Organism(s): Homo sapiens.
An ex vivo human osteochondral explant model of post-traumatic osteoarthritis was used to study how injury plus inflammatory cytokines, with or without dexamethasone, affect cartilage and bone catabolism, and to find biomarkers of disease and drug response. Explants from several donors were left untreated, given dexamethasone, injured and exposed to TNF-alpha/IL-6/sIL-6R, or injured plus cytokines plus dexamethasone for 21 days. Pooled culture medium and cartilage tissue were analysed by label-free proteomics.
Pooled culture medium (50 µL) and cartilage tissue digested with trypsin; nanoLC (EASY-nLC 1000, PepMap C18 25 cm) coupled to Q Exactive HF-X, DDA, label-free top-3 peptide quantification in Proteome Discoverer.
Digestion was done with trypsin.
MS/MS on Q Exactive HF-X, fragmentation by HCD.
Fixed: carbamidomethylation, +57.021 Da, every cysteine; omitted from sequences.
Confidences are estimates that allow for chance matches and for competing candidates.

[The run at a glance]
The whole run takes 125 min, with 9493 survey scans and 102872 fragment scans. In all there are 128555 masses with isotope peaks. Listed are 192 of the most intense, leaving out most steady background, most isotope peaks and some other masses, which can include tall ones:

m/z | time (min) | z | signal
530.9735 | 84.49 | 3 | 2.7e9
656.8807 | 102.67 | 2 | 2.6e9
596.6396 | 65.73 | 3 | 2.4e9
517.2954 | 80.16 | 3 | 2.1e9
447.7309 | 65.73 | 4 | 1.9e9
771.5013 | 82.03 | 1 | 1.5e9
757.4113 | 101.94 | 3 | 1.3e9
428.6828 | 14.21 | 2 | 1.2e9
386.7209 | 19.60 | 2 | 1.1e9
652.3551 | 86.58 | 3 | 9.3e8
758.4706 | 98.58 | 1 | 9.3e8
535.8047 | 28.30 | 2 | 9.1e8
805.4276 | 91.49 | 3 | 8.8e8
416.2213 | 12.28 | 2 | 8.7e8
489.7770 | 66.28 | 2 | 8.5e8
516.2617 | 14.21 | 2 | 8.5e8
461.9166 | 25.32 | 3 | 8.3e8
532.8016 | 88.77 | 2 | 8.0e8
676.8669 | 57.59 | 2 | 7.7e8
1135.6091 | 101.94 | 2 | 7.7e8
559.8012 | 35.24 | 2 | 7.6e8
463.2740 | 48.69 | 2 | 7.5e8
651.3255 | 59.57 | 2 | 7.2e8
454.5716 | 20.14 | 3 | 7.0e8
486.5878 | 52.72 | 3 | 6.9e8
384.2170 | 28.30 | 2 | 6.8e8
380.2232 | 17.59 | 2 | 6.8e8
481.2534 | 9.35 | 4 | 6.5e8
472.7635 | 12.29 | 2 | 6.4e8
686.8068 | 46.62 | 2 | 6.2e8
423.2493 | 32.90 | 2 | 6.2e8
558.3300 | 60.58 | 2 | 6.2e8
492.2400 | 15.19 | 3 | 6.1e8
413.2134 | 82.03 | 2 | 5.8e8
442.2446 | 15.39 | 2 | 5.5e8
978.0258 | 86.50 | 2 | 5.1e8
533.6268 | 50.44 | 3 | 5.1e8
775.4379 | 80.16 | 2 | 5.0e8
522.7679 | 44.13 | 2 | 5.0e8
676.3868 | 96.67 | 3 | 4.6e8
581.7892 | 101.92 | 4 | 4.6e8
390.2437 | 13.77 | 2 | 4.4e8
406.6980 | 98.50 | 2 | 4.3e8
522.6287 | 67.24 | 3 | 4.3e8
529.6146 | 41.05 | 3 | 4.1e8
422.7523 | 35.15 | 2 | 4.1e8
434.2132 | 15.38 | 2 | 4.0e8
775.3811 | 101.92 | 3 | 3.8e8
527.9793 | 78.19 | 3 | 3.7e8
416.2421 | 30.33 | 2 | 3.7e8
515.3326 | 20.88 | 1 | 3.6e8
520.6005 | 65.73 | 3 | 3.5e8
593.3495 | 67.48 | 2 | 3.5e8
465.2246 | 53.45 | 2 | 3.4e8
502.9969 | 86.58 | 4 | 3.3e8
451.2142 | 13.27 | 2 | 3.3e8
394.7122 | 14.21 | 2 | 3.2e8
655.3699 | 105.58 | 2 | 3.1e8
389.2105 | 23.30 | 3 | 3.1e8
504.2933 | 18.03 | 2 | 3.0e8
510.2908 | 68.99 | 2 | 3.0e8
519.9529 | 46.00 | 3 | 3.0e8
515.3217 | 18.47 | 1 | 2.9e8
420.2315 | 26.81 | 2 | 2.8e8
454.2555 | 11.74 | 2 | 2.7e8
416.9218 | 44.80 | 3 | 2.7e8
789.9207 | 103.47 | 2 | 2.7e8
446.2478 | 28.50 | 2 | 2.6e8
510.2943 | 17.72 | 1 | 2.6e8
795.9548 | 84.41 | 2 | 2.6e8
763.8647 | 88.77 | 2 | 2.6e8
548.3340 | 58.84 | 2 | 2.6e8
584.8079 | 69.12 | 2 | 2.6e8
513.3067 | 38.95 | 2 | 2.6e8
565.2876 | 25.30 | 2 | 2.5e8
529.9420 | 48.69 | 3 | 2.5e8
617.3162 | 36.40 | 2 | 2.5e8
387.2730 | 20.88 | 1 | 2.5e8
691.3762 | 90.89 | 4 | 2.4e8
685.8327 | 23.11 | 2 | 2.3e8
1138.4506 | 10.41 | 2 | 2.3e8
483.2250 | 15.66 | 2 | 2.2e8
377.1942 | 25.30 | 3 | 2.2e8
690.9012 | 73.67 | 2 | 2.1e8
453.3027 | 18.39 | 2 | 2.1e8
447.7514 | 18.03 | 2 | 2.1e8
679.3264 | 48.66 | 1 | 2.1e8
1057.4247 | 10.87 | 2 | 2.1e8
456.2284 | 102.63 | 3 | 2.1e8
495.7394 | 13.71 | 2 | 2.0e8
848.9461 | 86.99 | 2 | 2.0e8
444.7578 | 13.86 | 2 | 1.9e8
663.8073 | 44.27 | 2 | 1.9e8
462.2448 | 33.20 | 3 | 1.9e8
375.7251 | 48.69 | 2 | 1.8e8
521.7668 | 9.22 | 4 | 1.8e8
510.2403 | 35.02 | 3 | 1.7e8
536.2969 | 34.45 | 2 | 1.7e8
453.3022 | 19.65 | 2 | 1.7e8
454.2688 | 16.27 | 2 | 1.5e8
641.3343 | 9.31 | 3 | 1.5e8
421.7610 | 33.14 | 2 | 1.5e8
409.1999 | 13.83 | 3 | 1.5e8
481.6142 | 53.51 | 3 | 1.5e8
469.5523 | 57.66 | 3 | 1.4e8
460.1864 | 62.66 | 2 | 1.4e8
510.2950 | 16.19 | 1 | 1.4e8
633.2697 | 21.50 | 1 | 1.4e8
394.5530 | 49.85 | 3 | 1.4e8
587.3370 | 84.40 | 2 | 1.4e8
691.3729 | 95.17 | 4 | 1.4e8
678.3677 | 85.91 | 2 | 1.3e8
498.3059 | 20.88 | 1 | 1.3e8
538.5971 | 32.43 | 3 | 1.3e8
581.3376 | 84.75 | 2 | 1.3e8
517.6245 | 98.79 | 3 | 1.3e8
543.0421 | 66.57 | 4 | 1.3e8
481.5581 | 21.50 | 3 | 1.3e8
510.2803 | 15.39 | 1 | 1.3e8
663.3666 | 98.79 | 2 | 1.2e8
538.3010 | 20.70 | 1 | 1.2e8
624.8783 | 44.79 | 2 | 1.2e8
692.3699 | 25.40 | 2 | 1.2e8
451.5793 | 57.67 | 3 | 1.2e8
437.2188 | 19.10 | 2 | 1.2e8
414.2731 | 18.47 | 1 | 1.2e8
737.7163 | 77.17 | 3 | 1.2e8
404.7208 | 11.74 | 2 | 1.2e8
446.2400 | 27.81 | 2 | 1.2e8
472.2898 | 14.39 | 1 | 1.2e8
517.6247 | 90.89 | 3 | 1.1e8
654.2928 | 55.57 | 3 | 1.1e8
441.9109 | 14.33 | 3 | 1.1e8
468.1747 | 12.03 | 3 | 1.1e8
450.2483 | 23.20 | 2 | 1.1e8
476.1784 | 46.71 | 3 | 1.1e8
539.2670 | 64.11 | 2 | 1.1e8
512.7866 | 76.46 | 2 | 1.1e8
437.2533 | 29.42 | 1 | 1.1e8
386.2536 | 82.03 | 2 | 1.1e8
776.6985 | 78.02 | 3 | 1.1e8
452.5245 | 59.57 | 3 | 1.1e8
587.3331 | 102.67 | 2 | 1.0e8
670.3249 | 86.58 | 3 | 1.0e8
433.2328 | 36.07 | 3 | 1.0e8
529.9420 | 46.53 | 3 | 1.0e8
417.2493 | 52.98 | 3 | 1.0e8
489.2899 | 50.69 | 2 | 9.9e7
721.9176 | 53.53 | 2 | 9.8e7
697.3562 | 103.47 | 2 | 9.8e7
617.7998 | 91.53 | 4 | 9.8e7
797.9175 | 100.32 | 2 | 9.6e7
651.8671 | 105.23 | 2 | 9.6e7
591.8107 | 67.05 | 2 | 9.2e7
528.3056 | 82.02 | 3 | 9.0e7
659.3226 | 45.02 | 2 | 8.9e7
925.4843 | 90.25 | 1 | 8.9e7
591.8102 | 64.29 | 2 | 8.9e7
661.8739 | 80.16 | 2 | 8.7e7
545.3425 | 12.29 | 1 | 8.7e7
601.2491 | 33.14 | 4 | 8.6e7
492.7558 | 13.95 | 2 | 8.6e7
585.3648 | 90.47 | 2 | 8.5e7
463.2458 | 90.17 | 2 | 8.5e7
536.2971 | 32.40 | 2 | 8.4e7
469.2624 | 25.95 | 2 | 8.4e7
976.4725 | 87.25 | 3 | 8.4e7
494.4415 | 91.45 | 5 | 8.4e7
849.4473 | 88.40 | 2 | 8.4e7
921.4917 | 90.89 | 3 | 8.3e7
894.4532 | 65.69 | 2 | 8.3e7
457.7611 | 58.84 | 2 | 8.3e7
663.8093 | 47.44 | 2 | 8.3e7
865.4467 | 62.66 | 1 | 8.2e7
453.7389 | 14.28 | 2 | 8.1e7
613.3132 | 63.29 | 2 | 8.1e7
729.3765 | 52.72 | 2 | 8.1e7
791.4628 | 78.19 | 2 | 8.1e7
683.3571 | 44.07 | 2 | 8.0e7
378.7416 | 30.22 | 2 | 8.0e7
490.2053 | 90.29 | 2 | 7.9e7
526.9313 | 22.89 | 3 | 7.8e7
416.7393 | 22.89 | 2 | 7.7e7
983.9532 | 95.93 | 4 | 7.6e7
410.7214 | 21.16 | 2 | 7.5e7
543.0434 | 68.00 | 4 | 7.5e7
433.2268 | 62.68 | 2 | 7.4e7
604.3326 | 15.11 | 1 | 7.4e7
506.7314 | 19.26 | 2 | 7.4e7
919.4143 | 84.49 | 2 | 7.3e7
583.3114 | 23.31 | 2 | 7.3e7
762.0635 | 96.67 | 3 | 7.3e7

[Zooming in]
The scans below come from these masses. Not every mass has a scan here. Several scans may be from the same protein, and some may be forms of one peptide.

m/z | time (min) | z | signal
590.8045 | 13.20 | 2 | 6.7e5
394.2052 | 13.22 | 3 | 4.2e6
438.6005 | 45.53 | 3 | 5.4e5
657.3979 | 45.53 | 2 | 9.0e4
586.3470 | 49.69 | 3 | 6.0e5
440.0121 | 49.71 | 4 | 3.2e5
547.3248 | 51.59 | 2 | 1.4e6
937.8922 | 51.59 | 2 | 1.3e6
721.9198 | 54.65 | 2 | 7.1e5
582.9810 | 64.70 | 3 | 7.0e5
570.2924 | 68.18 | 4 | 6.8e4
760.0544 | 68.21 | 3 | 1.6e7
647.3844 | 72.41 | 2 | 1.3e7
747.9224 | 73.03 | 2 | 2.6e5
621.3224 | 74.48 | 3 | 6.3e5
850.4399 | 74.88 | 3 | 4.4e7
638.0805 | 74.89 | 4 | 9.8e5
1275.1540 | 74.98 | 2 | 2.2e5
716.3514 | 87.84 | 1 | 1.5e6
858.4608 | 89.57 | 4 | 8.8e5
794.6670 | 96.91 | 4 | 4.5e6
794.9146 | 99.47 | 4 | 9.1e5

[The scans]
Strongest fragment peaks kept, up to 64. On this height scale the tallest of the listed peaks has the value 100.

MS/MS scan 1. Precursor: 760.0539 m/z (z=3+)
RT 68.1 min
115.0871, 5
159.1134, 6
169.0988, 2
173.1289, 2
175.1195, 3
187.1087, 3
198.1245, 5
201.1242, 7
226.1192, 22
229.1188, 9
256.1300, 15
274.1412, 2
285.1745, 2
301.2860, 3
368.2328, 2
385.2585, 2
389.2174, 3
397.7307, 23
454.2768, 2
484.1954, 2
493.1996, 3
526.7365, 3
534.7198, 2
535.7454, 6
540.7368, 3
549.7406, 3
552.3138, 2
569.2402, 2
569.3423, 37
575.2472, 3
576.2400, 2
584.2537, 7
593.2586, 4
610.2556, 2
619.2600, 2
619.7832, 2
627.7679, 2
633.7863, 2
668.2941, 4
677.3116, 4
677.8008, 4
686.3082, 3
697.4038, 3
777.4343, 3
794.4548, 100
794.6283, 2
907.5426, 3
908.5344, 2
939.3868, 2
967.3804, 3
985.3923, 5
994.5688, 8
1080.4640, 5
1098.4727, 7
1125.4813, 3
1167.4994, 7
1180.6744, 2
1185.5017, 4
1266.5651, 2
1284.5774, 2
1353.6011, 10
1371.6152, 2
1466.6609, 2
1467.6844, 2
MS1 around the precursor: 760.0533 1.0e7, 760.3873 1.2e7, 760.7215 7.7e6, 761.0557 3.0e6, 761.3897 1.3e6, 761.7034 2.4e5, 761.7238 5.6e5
Likeliest peptide: VETSDHDNSLSVSIPQPSPLR (confidence 99%)
From: Aggrecan core protein (ACAN, P16112)
Assigned peaks:
mz,ion
159.11,internal SV-CO
169.10,internal SV-H2O
175.12,y1
187.11,internal SV
198.12,internal PQ-CO
201.12,a2
226.12,internal PQ
229.12,b2
256.13,internal SVS-H2O
274.14,internal SVS
285.17,y5²⁺
368.23,y3-NH3
385.26,y3
389.22,y7-NH3²⁺
397.73,y7²⁺
454.28,y8²⁺
484.20,b9-H2O²⁺
493.20,b9²⁺
540.74,b10-H2O²⁺
549.74,b10²⁺
552.31,y5-NH3
569.34,y5
584.25,b11-H2O²⁺
593.26,b11²⁺
633.79,b12-H2O²⁺
677.31,b13-H2O²⁺
677.80,b13-NH3²⁺
686.31,b13²⁺
697.40,y6
777.43,y7-NH3
794.45,y7
907.54,y8
967.38,b9-H2O
985.39,b9
994.57,y9
1080.46,b10-H2O
1098.47,b10
1167.50,b11-H2O
1180.67,y11
1185.50,b11
1266.57,b12-H2O
1284.58,b12
1353.60,b13-H2O
1371.62,b13
1467.68,b14-NH3

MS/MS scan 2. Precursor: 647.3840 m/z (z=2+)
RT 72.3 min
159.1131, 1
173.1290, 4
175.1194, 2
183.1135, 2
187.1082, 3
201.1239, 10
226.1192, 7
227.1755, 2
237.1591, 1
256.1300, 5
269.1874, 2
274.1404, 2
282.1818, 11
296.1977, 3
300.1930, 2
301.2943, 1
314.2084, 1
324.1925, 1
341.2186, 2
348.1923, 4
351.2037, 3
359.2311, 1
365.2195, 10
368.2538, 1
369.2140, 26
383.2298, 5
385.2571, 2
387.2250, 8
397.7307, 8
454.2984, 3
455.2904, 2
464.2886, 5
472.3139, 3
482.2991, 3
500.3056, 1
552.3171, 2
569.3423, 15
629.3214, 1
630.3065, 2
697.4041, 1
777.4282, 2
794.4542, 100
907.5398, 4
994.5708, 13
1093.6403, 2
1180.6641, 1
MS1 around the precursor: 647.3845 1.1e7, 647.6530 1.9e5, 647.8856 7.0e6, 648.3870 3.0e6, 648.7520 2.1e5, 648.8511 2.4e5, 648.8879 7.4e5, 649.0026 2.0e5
Relative to scan 1, this peptide measures about 984.39 Da lighter. Shared peaks include scan 1's y3, y5, y6, y7, y7²⁺, y8, y9 and y11. Moved by the same mass: that scan's b12 to 300.19 (b3 here), b13 to 387.23 (b4 here).
Likeliest peptide: LSVSIPQPSPLR (confidence 99%)
From: Aggrecan core protein (ACAN, P16112)
Assigned peaks:
mz,ion
159.11,internal SV-CO
173.13,a2
175.12,y1
183.11,b2-H2O
187.11,internal SV
201.12,b2
226.12,internal PQ
256.13,internal SVS-H2O
274.14,internal SVS
282.18,b3-H2O
300.19,b3
359.23,a4
369.21,b4-H2O
385.26,y3
387.23,b4
397.73,y7²⁺
472.31,a5
482.30,b5-H2O
500.31,b5
552.32,y5-NH3
569.34,y5
697.40,y6
777.43,y7-NH3
794.45,y7
907.54,y8
994.57,y9
1093.64,y10
1180.66,y11

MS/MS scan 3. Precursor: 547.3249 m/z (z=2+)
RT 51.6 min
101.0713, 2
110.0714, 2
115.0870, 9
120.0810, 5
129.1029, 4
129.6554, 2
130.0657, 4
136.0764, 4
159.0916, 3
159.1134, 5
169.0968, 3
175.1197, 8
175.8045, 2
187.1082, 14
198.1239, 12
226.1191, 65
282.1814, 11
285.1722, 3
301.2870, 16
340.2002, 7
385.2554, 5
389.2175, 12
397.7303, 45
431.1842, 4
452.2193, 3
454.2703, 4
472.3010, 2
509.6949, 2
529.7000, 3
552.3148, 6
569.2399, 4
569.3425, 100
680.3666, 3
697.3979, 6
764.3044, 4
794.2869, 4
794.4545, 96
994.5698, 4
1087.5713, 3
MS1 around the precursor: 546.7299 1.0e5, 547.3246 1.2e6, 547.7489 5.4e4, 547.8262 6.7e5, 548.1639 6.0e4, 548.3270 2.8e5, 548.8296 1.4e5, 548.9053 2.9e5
Compared with scan 2, the neutral mass is about 200.12 Da lighter. Shared peaks include scan 2's y1, y3, y5, y6, y7, y7²⁺ and y9. Shifted by that mass: scan 2's b4 to 187.11 (b2 here).
Likeliest peptide: VSIPQPSPLR (confidence 99%)
From: Aggrecan core protein (ACAN, P16112)
Assigned peaks:
mz,ion
101.07,imm. Q
159.11,a2
169.10,b2-H2O
175.12,y1
187.11,b2
198.12,internal PQ-CO
226.12,internal PQ
282.18,b3-H2O
285.17,y5²⁺
340.20,y6-H2O²⁺
385.26,y3
389.22,y7-NH3²⁺
397.73,y7²⁺
454.27,y8²⁺
552.31,y5-NH3
569.34,y5
680.37,y6-NH3
697.40,y6
794.45,y7
994.57,y9

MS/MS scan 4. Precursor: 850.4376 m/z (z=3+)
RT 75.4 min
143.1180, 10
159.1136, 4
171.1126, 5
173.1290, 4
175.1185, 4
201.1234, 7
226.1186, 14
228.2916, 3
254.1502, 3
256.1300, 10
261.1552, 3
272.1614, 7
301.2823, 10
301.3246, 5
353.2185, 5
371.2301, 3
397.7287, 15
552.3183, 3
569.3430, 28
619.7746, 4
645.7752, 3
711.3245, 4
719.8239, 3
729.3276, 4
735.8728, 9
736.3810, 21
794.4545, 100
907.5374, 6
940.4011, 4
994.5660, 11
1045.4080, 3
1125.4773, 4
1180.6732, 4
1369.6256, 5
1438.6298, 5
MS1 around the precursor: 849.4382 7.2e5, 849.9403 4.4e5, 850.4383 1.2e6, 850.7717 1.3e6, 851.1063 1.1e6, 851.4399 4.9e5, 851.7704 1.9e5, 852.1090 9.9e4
Relative to scan 1, the neutral mass is about 271.15 Da heavier. The peaks in common include that scan's y1, y5, y7, y7²⁺, y8, y9 and y11. Shifted by that mass: that scan's b10 to 1369.63 (b13 here).
Likeliest peptide: AVTVETSDHDNSLSVSIPQPSPLR (confidence 90%)
From: Aggrecan core protein (ACAN, P16112)
Assigned peaks:
mz,ion
143.12,a2
171.11,b2
173.13,internal VT-CO
175.12,y1
201.12,internal VT
226.12,internal PQ
254.15,b3-H2O
272.16,b3
353.22,b4-H2O
371.23,b4
397.73,y7²⁺
552.32,y5-NH3
569.34,y5
619.77,b12-H2O²⁺
719.82,b14-H2O²⁺
794.45,y7
907.54,y8
994.57,y9
1180.67,y11
1369.63,b13
1438.63,b14-H2O

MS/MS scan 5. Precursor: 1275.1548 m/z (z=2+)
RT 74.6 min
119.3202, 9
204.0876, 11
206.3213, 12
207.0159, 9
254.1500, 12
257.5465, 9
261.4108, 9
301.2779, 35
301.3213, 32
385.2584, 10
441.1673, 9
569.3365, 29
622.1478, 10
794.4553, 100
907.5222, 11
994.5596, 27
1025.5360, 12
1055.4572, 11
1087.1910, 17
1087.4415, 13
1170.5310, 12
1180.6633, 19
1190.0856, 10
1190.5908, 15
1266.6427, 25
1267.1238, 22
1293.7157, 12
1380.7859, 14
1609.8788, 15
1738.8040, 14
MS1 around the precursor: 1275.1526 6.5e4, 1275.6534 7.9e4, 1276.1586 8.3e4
The same neutral mass as scan 4, at another charge. Recurring here: scan 4's y5, y7, y8, y9 and y11.
Likeliest peptide: AVTVETSDHDNSLSVSIPQPSPLR (confidence 90%)
From: Aggrecan core protein (ACAN, P16112)
Assigned peaks:
mz,ion
254.15,b3-H2O
385.26,y3
441.17,internal TSDH
569.34,y5
794.46,y7
907.52,y8
994.56,y9
1055.46,b10
1180.66,y11
1190.09,y22²⁺
1190.59,y22²⁺+i
1266.64,prec-NH3²⁺
1380.79,y13
1609.88,y15
1738.80,b17-NH3

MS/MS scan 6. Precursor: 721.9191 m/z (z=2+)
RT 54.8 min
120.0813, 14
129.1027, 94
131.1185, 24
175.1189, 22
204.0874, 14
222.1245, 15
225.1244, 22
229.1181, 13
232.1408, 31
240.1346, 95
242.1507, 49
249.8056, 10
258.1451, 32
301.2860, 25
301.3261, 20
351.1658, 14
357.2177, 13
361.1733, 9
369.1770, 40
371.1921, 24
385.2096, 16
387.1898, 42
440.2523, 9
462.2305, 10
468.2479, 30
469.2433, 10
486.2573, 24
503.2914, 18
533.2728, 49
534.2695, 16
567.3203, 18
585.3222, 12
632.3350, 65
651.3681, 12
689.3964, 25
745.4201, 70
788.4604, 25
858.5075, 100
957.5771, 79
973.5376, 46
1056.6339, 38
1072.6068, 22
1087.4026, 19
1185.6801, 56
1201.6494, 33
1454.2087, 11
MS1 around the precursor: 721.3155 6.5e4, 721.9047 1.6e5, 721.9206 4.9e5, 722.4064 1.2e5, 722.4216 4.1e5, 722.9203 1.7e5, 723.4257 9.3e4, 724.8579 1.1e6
Likeliest peptide: EKEVVLLVATEGR (confidence 99%)
From: Aggrecan core protein (ACAN, P16112)
Assigned peaks:
mz,ion
175.12,y1
229.12,internal EV
232.14,y2
240.13,b2-H2O
258.15,b2
369.18,b3-H2O
387.19,b3
462.23,y4
468.25,b4-H2O
486.26,b4
533.27,y5
567.32,b5-H2O
585.32,b5
632.34,y6
745.42,y7
858.51,y8
957.58,y9
1056.63,y10
1185.68,y11
Likely co-fragmented peptide: LQEVGQVSVSLQR (2+), giving b2 242.15, b3 371.19, y4 503.29, y6 689.40, y7 788.46, y9 973.54, y10 1072.61, y11 1201.65

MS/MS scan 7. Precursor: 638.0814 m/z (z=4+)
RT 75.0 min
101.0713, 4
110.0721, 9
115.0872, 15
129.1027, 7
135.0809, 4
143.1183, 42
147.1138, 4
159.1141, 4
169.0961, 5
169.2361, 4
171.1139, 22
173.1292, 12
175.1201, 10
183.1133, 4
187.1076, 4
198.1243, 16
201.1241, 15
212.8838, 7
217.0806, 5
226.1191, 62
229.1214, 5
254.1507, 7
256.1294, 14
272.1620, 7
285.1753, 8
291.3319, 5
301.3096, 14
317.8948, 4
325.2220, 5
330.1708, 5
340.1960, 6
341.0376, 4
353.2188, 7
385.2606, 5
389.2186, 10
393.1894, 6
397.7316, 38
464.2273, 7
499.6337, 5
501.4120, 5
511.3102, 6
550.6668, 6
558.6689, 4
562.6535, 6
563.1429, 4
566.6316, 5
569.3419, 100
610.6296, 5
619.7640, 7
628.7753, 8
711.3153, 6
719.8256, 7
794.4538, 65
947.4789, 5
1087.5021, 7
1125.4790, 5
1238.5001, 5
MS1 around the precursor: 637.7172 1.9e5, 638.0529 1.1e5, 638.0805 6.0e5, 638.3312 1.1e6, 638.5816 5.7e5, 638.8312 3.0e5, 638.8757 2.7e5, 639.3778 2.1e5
Same neutral mass as scan 5, at another charge and at about the same time. Recurring here: scan 5's y3, y5 and y7.
Likeliest peptide: AVTVETSDHDNSLSVSIPQPSPLR (confidence 90%)
From: Aggrecan core protein (ACAN, P16112)
Assigned peaks:
mz,ion
101.07,imm. Q
110.07,imm. H
143.12,a2
159.11,internal SV-CO
169.10,internal SV-H2O
171.11,b2
173.13,internal VT-CO
175.12,y1
183.11,internal VT-H2O
187.11,internal SV
198.12,internal PQ-CO
201.12,internal VT
226.12,internal PQ
229.12,internal VE
254.15,b3-H2O
272.16,b3
285.18,y5²⁺
340.20,y6-H2O²⁺
353.22,b4-H2O
385.26,y3
389.22,y7-NH3²⁺
397.73,y7²⁺
569.34,y5
619.76,b12-H2O²⁺
628.78,b12²⁺
719.83,b14-H2O²⁺
794.45,y7

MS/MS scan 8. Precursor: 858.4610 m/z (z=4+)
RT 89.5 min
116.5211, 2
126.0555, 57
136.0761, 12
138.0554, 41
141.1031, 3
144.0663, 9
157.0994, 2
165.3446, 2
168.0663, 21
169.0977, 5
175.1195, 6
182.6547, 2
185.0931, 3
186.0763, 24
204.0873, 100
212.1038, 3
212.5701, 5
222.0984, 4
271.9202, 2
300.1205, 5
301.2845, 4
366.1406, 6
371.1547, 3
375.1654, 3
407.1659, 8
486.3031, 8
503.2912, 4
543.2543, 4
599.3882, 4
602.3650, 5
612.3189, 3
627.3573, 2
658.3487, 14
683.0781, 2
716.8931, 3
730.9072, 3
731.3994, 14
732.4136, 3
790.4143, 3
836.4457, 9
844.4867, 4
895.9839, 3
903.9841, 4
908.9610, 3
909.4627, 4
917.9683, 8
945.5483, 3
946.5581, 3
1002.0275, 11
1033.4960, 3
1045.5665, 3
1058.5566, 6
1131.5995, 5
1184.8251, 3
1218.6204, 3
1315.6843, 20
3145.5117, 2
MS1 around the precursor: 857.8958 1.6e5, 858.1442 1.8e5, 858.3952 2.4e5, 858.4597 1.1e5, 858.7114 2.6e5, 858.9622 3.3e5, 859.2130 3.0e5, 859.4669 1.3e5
Likeliest peptide: VRVNSAYQDKVSLPNYPAIPSDATLEVQSLR (confidence 99%)
From: Aggrecan core protein (ACAN, P16112)
Assigned peaks:
mz,ion
136.08,imm. Y
175.12,y1
300.12,internal PSD
371.15,internal PSDA
375.17,internal PNY
503.29,y4
543.25,internal PNYPA
602.37,y5
612.32,b16³⁺
627.36,b6
658.35,y12²⁺
730.91,b13²⁺
731.40,y6
790.41,b7
836.45,b15²⁺
844.49,y7
908.96,b16-H2O²⁺
909.46,b16-NH3²⁺
917.97,b16²⁺
945.55,y8
1002.03,b18²⁺
1033.50,b9
1058.56,b19²⁺
1131.60,y10
1218.62,y11
1315.68,y12

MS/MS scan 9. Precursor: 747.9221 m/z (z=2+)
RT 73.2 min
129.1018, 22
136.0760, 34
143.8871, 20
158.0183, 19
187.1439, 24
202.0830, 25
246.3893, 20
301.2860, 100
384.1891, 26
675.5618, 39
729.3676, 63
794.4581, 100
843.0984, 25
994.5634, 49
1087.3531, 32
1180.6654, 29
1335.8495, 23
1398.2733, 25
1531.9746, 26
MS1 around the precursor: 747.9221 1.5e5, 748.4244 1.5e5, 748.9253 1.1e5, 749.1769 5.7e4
Compared with scan 2, the neutral mass is about 201.08 Da heavier. Recurring here: that scan's y7, y9 and y11.
Likeliest peptide: NSLSVSIPQPSPLR (confidence 90%)
From: Aggrecan core protein (ACAN, P16112)
Assigned peaks:
mz,ion
202.08,b2
384.19,b4-H2O
794.46,y7
994.56,y9
1180.67,y11

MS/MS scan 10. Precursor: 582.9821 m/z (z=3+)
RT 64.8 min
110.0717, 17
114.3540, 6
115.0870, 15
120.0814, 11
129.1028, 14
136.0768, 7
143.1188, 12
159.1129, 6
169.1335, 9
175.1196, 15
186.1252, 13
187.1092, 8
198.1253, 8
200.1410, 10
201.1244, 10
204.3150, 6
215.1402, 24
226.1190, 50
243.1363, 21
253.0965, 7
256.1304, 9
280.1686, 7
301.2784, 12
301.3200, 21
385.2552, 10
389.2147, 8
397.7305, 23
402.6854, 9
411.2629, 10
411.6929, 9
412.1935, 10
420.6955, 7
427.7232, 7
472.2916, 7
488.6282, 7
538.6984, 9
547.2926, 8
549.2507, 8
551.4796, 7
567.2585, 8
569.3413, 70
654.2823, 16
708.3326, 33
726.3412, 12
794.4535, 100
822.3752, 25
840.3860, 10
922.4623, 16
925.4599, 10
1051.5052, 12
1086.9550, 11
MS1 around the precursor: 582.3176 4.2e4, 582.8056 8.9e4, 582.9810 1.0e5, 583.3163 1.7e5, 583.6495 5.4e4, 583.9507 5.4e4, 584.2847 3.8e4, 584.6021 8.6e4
Against scan 2, the neutral mass is about 453.17 Da heavier. Recurring here: scan 2's y1, y3, y5, y7 and y7²⁺. Shifted by that mass: that scan's b2 to 654.28 (b6 here), b4 to 840.39 (b8 here).
Likeliest peptide: HDNSLSVSIPQPSPLR (confidence 99%)
From: Aggrecan core protein (ACAN, P16112)
Assigned peaks:
mz,ion
110.07,imm. H
159.11,internal SV-CO
175.12,y1
187.11,internal SV
198.13,internal PQ-CO
201.12,internal SL
226.12,internal PQ
253.10,b2
385.26,y3
389.21,y7-NH3²⁺
397.73,y7²⁺
411.69,b8-H2O²⁺
412.19,b8-H2O²⁺+i
420.70,b8²⁺
472.29,y4
549.25,b5-H2O
567.26,b5
569.34,y5
654.28,b6
794.45,y7
822.38,b8-H2O
840.39,b8

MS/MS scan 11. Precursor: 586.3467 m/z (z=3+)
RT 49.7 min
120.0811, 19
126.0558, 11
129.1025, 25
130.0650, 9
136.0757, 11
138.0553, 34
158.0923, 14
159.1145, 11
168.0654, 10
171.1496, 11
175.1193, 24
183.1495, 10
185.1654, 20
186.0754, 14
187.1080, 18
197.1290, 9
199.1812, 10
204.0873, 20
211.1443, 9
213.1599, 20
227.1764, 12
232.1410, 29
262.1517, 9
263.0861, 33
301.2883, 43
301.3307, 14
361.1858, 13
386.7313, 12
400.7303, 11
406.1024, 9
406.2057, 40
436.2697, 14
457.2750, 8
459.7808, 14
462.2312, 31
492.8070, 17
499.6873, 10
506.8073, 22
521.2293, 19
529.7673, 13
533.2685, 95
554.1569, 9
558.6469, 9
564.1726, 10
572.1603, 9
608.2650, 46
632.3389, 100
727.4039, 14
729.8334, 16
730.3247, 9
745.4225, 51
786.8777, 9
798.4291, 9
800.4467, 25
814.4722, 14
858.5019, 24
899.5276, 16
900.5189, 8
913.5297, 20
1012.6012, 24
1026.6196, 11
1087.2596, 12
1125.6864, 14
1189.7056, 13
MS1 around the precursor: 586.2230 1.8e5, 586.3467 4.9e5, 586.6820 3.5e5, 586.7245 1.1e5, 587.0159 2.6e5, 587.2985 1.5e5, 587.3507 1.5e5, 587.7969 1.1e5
Relative to scan 6, this peptide measures about 314.19 Da heavier. Shared peaks include that scan's y1, y2, y4, y5, y6, y7 and y8. Moved by the same mass: scan 6's b4 to 800.45 (b7 here), b5 to 899.53 (b8 here).
Likeliest peptide: VSKEKEVVLLVATEGR (confidence 99%)
From: Aggrecan core protein (ACAN, P16112)
Assigned peaks:
mz,ion
158.09,y1-NH3
159.11,a2
175.12,y1
185.17,internal VL-CO
187.11,b2
199.18,internal LL-CO
213.16,internal VL
227.18,internal LL
232.14,y2
361.19,y3
400.73,b7²⁺
462.23,y4
506.81,b9²⁺
533.27,y5
632.34,y6
727.40,y7-H2O
745.42,y7
800.45,b7
858.50,y8
899.53,b8
1012.60,b9
1125.69,b10

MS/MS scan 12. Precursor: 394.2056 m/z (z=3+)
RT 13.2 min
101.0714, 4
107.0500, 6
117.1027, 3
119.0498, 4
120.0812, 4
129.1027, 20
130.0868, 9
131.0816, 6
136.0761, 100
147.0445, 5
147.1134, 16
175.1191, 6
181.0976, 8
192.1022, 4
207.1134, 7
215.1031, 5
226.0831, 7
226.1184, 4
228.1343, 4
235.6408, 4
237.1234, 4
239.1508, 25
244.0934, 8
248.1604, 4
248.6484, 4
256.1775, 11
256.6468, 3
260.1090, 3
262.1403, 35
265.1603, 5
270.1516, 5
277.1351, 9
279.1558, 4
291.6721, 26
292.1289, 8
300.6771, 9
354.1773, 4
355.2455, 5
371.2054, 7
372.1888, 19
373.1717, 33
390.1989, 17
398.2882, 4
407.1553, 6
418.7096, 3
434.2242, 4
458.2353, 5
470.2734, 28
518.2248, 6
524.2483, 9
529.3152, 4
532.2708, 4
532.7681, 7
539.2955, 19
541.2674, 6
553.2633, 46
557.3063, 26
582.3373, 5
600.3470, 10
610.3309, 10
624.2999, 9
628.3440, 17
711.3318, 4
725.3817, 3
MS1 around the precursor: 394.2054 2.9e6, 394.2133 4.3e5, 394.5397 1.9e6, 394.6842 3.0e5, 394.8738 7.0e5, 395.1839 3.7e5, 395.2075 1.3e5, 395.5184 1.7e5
Likeliest peptide: VRVN[Deamidated]SAYQDK (confidence 99%)
From: Aggrecan core protein (ACAN, P16112)
Assigned peaks:
mz,ion
101.07,imm. Q
120.08,b2-NH3²⁺
129.10,y1-H2O
130.09,y1-NH3
136.08,imm. Y
147.11,y1
215.10,internal VN[Deamidated]
235.64,b4²⁺
239.15,b2-NH3
244.09,internal QD
256.18,b2
262.14,y2
270.15,b5-H2O²⁺
277.14,y4²⁺
279.16,b5²⁺
292.13,internal YQ
355.25,b3
371.21,internal RVN[Deamidated]
372.19,y3-H2O
373.17,y3-NH3
390.20,y3
407.16,internal YQD
458.24,internal RVN[Deamidated]S
470.27,b4
539.30,b5-H2O
541.27,y9²⁺
553.26,y4
557.31,b5
600.35,a6
610.33,b6-H2O
624.30,y5
628.34,b6
711.33,y6

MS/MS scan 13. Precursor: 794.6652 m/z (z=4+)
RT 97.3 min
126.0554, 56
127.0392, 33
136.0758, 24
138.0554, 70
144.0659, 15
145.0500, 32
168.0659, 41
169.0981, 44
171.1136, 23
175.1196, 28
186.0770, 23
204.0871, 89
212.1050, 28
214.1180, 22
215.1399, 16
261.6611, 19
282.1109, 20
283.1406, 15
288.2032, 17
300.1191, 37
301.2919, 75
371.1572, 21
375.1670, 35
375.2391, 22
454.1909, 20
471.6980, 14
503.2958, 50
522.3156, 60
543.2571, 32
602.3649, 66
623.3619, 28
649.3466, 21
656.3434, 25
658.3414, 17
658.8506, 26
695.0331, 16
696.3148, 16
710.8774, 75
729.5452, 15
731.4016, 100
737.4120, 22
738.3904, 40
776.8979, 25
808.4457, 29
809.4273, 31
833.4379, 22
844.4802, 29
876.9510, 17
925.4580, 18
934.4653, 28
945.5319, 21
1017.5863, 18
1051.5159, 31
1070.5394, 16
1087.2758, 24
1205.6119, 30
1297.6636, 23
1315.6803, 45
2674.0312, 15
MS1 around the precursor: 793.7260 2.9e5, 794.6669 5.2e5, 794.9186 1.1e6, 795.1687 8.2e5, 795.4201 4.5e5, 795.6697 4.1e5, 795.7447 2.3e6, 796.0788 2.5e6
Relative to scan 8, this peptide measures about 255.18 Da lighter. Recurring here: scan 8's y1, y4, y5, y6, y7, y8, y12 and y12²⁺.
Likeliest peptide: VNSAYQDKVSLPNYPAIPSDATLEVQSLR (confidence 90%)
From: Aggrecan core protein (ACAN, P16112)
Assigned peaks:
mz,ion
136.08,imm. Y
175.12,y1
214.12,b2
283.14,b3-H2O
288.20,y2
300.12,internal PSD
371.16,internal PSDA
375.17,internal PNY
375.24,y3
503.30,y4
543.26,internal PNYPA
602.36,y5
649.35,y12-H2O²⁺
658.34,y12²⁺
731.40,y6
844.48,y7
945.53,y8
1205.61,b11
1297.66,y12-H2O
1315.68,y12

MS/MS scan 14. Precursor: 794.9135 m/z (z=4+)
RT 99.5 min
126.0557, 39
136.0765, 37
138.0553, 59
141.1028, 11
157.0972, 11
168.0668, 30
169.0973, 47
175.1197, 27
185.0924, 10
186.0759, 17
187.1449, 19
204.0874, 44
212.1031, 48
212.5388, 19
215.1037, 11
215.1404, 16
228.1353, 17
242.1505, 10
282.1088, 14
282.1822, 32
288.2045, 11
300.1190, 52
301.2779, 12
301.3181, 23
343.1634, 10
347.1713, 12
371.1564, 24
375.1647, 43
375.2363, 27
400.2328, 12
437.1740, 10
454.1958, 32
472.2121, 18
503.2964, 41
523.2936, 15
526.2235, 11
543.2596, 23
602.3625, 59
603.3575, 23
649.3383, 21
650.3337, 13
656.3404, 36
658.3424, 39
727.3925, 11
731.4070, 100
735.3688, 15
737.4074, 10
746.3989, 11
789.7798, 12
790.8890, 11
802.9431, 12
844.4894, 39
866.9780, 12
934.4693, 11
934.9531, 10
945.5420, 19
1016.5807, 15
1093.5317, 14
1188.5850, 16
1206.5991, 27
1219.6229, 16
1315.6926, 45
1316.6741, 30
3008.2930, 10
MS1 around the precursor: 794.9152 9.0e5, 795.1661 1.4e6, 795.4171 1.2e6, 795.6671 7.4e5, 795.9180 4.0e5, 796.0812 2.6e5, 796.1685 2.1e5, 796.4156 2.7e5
Relative to scan 13, this peptide measures about 0.99 Da heavier. Shared peaks include that scan's y3, y4, y5, y6, y7, y8, y12 and y12²⁺. Moved by the same mass: scan 13's b11 to 1206.60.
Likeliest peptide: VN[Deamidated]SAYQDKVSLPNYPAIPSDATLEVQSLR (confidence 95%)
From: Aggrecan core protein (ACAN, P16112)
Assigned peaks:
mz,ion
136.08,imm. Y
175.12,y1
215.10,b2
282.11,internal PSD-H2O
282.18,internal PAI
288.20,y2
300.12,internal PSD
371.16,internal PSDA
375.24,y3
503.30,y4
543.26,internal PNYPA
602.36,y5
649.34,y12-H2O²⁺
656.34,internal PNYPAI
658.34,y12²⁺
731.41,y6
790.89,b14²⁺
844.49,y7
945.54,y8
1016.58,y9
1093.53,b10
1188.59,b11-H2O
1206.60,b11
1315.69,y12

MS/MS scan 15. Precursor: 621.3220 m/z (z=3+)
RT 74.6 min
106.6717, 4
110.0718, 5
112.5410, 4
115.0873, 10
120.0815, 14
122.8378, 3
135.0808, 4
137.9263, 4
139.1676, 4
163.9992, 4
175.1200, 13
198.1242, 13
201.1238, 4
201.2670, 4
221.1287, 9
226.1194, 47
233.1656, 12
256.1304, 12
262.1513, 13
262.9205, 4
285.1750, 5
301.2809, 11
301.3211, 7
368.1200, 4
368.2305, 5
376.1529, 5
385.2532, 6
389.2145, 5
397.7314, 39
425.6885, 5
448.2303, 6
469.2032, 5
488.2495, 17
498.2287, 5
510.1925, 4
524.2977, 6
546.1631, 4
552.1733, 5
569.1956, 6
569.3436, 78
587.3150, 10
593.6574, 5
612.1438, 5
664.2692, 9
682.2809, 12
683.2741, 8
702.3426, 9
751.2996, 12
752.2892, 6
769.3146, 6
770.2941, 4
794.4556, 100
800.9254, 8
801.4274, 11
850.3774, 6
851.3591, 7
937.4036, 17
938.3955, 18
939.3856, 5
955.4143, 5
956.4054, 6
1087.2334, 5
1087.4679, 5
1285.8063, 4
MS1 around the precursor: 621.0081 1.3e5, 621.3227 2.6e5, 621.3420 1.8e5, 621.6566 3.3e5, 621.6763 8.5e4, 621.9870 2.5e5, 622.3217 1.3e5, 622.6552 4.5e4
Compared with scan 10, this peptide measures about 115.02 Da heavier. The peaks in common include scan 10's y1, y3, y5, y7 and y7²⁺. Shifted by that mass: that scan's b2 to 368.12 (b3 here), b5 to 682.28 (b6 here), b6 to 769.31 (b7 here), b8 to 955.41 (b9 here).
Likeliest peptide: DHDNSLSVSIPQPSPLR (confidence 99%)
From: Aggrecan core protein (ACAN, P16112)
Assigned peaks:
mz,ion
110.07,imm. H
175.12,y1
198.12,internal PQ-CO
201.12,internal SL
226.12,internal PQ
285.18,y5²⁺
368.12,b3
368.23,y3-NH3
376.15,b7-H2O²⁺
385.25,y3
389.21,y7-NH3²⁺
397.73,y7²⁺
425.69,b8-H2O²⁺
469.20,b9-H2O²⁺
552.17,b5-NH3
569.20,b5
569.34,y5
664.27,b6-H2O
682.28,b6
751.30,b7-H2O
752.29,b7-NH3
769.31,b7
794.46,y7
850.38,b8-H2O
851.36,b8-NH3
937.40,b9-H2O
938.40,b9-NH3
955.41,b9

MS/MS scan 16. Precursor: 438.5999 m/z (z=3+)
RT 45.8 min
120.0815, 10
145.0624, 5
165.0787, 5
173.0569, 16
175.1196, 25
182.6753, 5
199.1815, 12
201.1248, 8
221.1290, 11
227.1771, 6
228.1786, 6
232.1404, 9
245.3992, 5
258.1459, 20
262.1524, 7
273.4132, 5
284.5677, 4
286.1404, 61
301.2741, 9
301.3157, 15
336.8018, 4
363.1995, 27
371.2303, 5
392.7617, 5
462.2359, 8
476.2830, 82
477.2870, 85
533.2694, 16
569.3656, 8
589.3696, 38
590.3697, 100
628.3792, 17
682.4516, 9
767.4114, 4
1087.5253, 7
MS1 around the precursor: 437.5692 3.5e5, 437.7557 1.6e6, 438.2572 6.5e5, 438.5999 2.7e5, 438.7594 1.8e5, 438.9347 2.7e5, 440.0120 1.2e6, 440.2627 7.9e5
Relative to scan 6, this peptide measures about 129.05 Da lighter. Recurring here: scan 6's y1, y2, y4 and y5. Shifted by that mass: scan 6's b3 to 258.15 (b2 here).
Likeliest peptide: KEVVLLVATEGR (confidence 90%)
From: Aggrecan core protein (ACAN, P16112)
Assigned peaks:
mz,ion
175.12,y1
232.14,y2
258.15,b2
462.24,y4
533.27,y5
569.37,b5
682.45,b6

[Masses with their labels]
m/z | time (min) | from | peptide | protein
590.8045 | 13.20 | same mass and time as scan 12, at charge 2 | VRVN[Deamidated]SAYQDK | ACAN
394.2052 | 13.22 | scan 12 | VRVN[Deamidated]SAYQDK | ACAN
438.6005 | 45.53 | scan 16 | KEVVLLVATEGR | ACAN
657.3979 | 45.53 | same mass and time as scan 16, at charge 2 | KEVVLLVATEGR | ACAN
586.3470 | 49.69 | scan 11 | VSKEKEVVLLVATEGR | ACAN
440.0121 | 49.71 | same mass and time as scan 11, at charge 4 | VSKEKEVVLLVATEGR | ACAN
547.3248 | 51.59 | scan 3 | VSIPQPSPLR | ACAN
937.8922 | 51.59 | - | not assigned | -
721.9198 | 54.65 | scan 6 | EKEVVLLVATEGR | ACAN
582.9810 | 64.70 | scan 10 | HDNSLSVSIPQPSPLR | ACAN
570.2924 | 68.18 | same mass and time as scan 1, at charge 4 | VETSDHDNSLSVSIPQPSPLR | ACAN
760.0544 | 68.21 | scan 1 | VETSDHDNSLSVSIPQPSPLR | ACAN
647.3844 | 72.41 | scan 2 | LSVSIPQPSPLR | ACAN
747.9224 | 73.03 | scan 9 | NSLSVSIPQPSPLR | ACAN
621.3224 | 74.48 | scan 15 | DHDNSLSVSIPQPSPLR | ACAN
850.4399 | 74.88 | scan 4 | AVTVETSDHDNSLSVSIPQPSPLR | ACAN
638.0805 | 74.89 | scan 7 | AVTVETSDHDNSLSVSIPQPSPLR | ACAN
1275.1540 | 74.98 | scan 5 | AVTVETSDHDNSLSVSIPQPSPLR | ACAN
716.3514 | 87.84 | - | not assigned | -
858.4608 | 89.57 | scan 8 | VRVNSAYQDKVSLPNYPAIPSDATLEVQSLR | ACAN
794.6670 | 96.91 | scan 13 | VNSAYQDKVSLPNYPAIPSDATLEVQSLR | ACAN
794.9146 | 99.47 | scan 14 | VN[Deamidated]SAYQDKVSLPNYPAIPSDATLEVQSLR | ACAN

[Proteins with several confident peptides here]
- Scans 1, 2, 3, 4, 5, 6, 7, 8, 9, 10, 11, 12, 13, 14, 15 and 16: 13 peptides of Aggrecan core protein (ACAN, P16112). These scans cover residues 17-40 and 78-124 of its 2530 residues.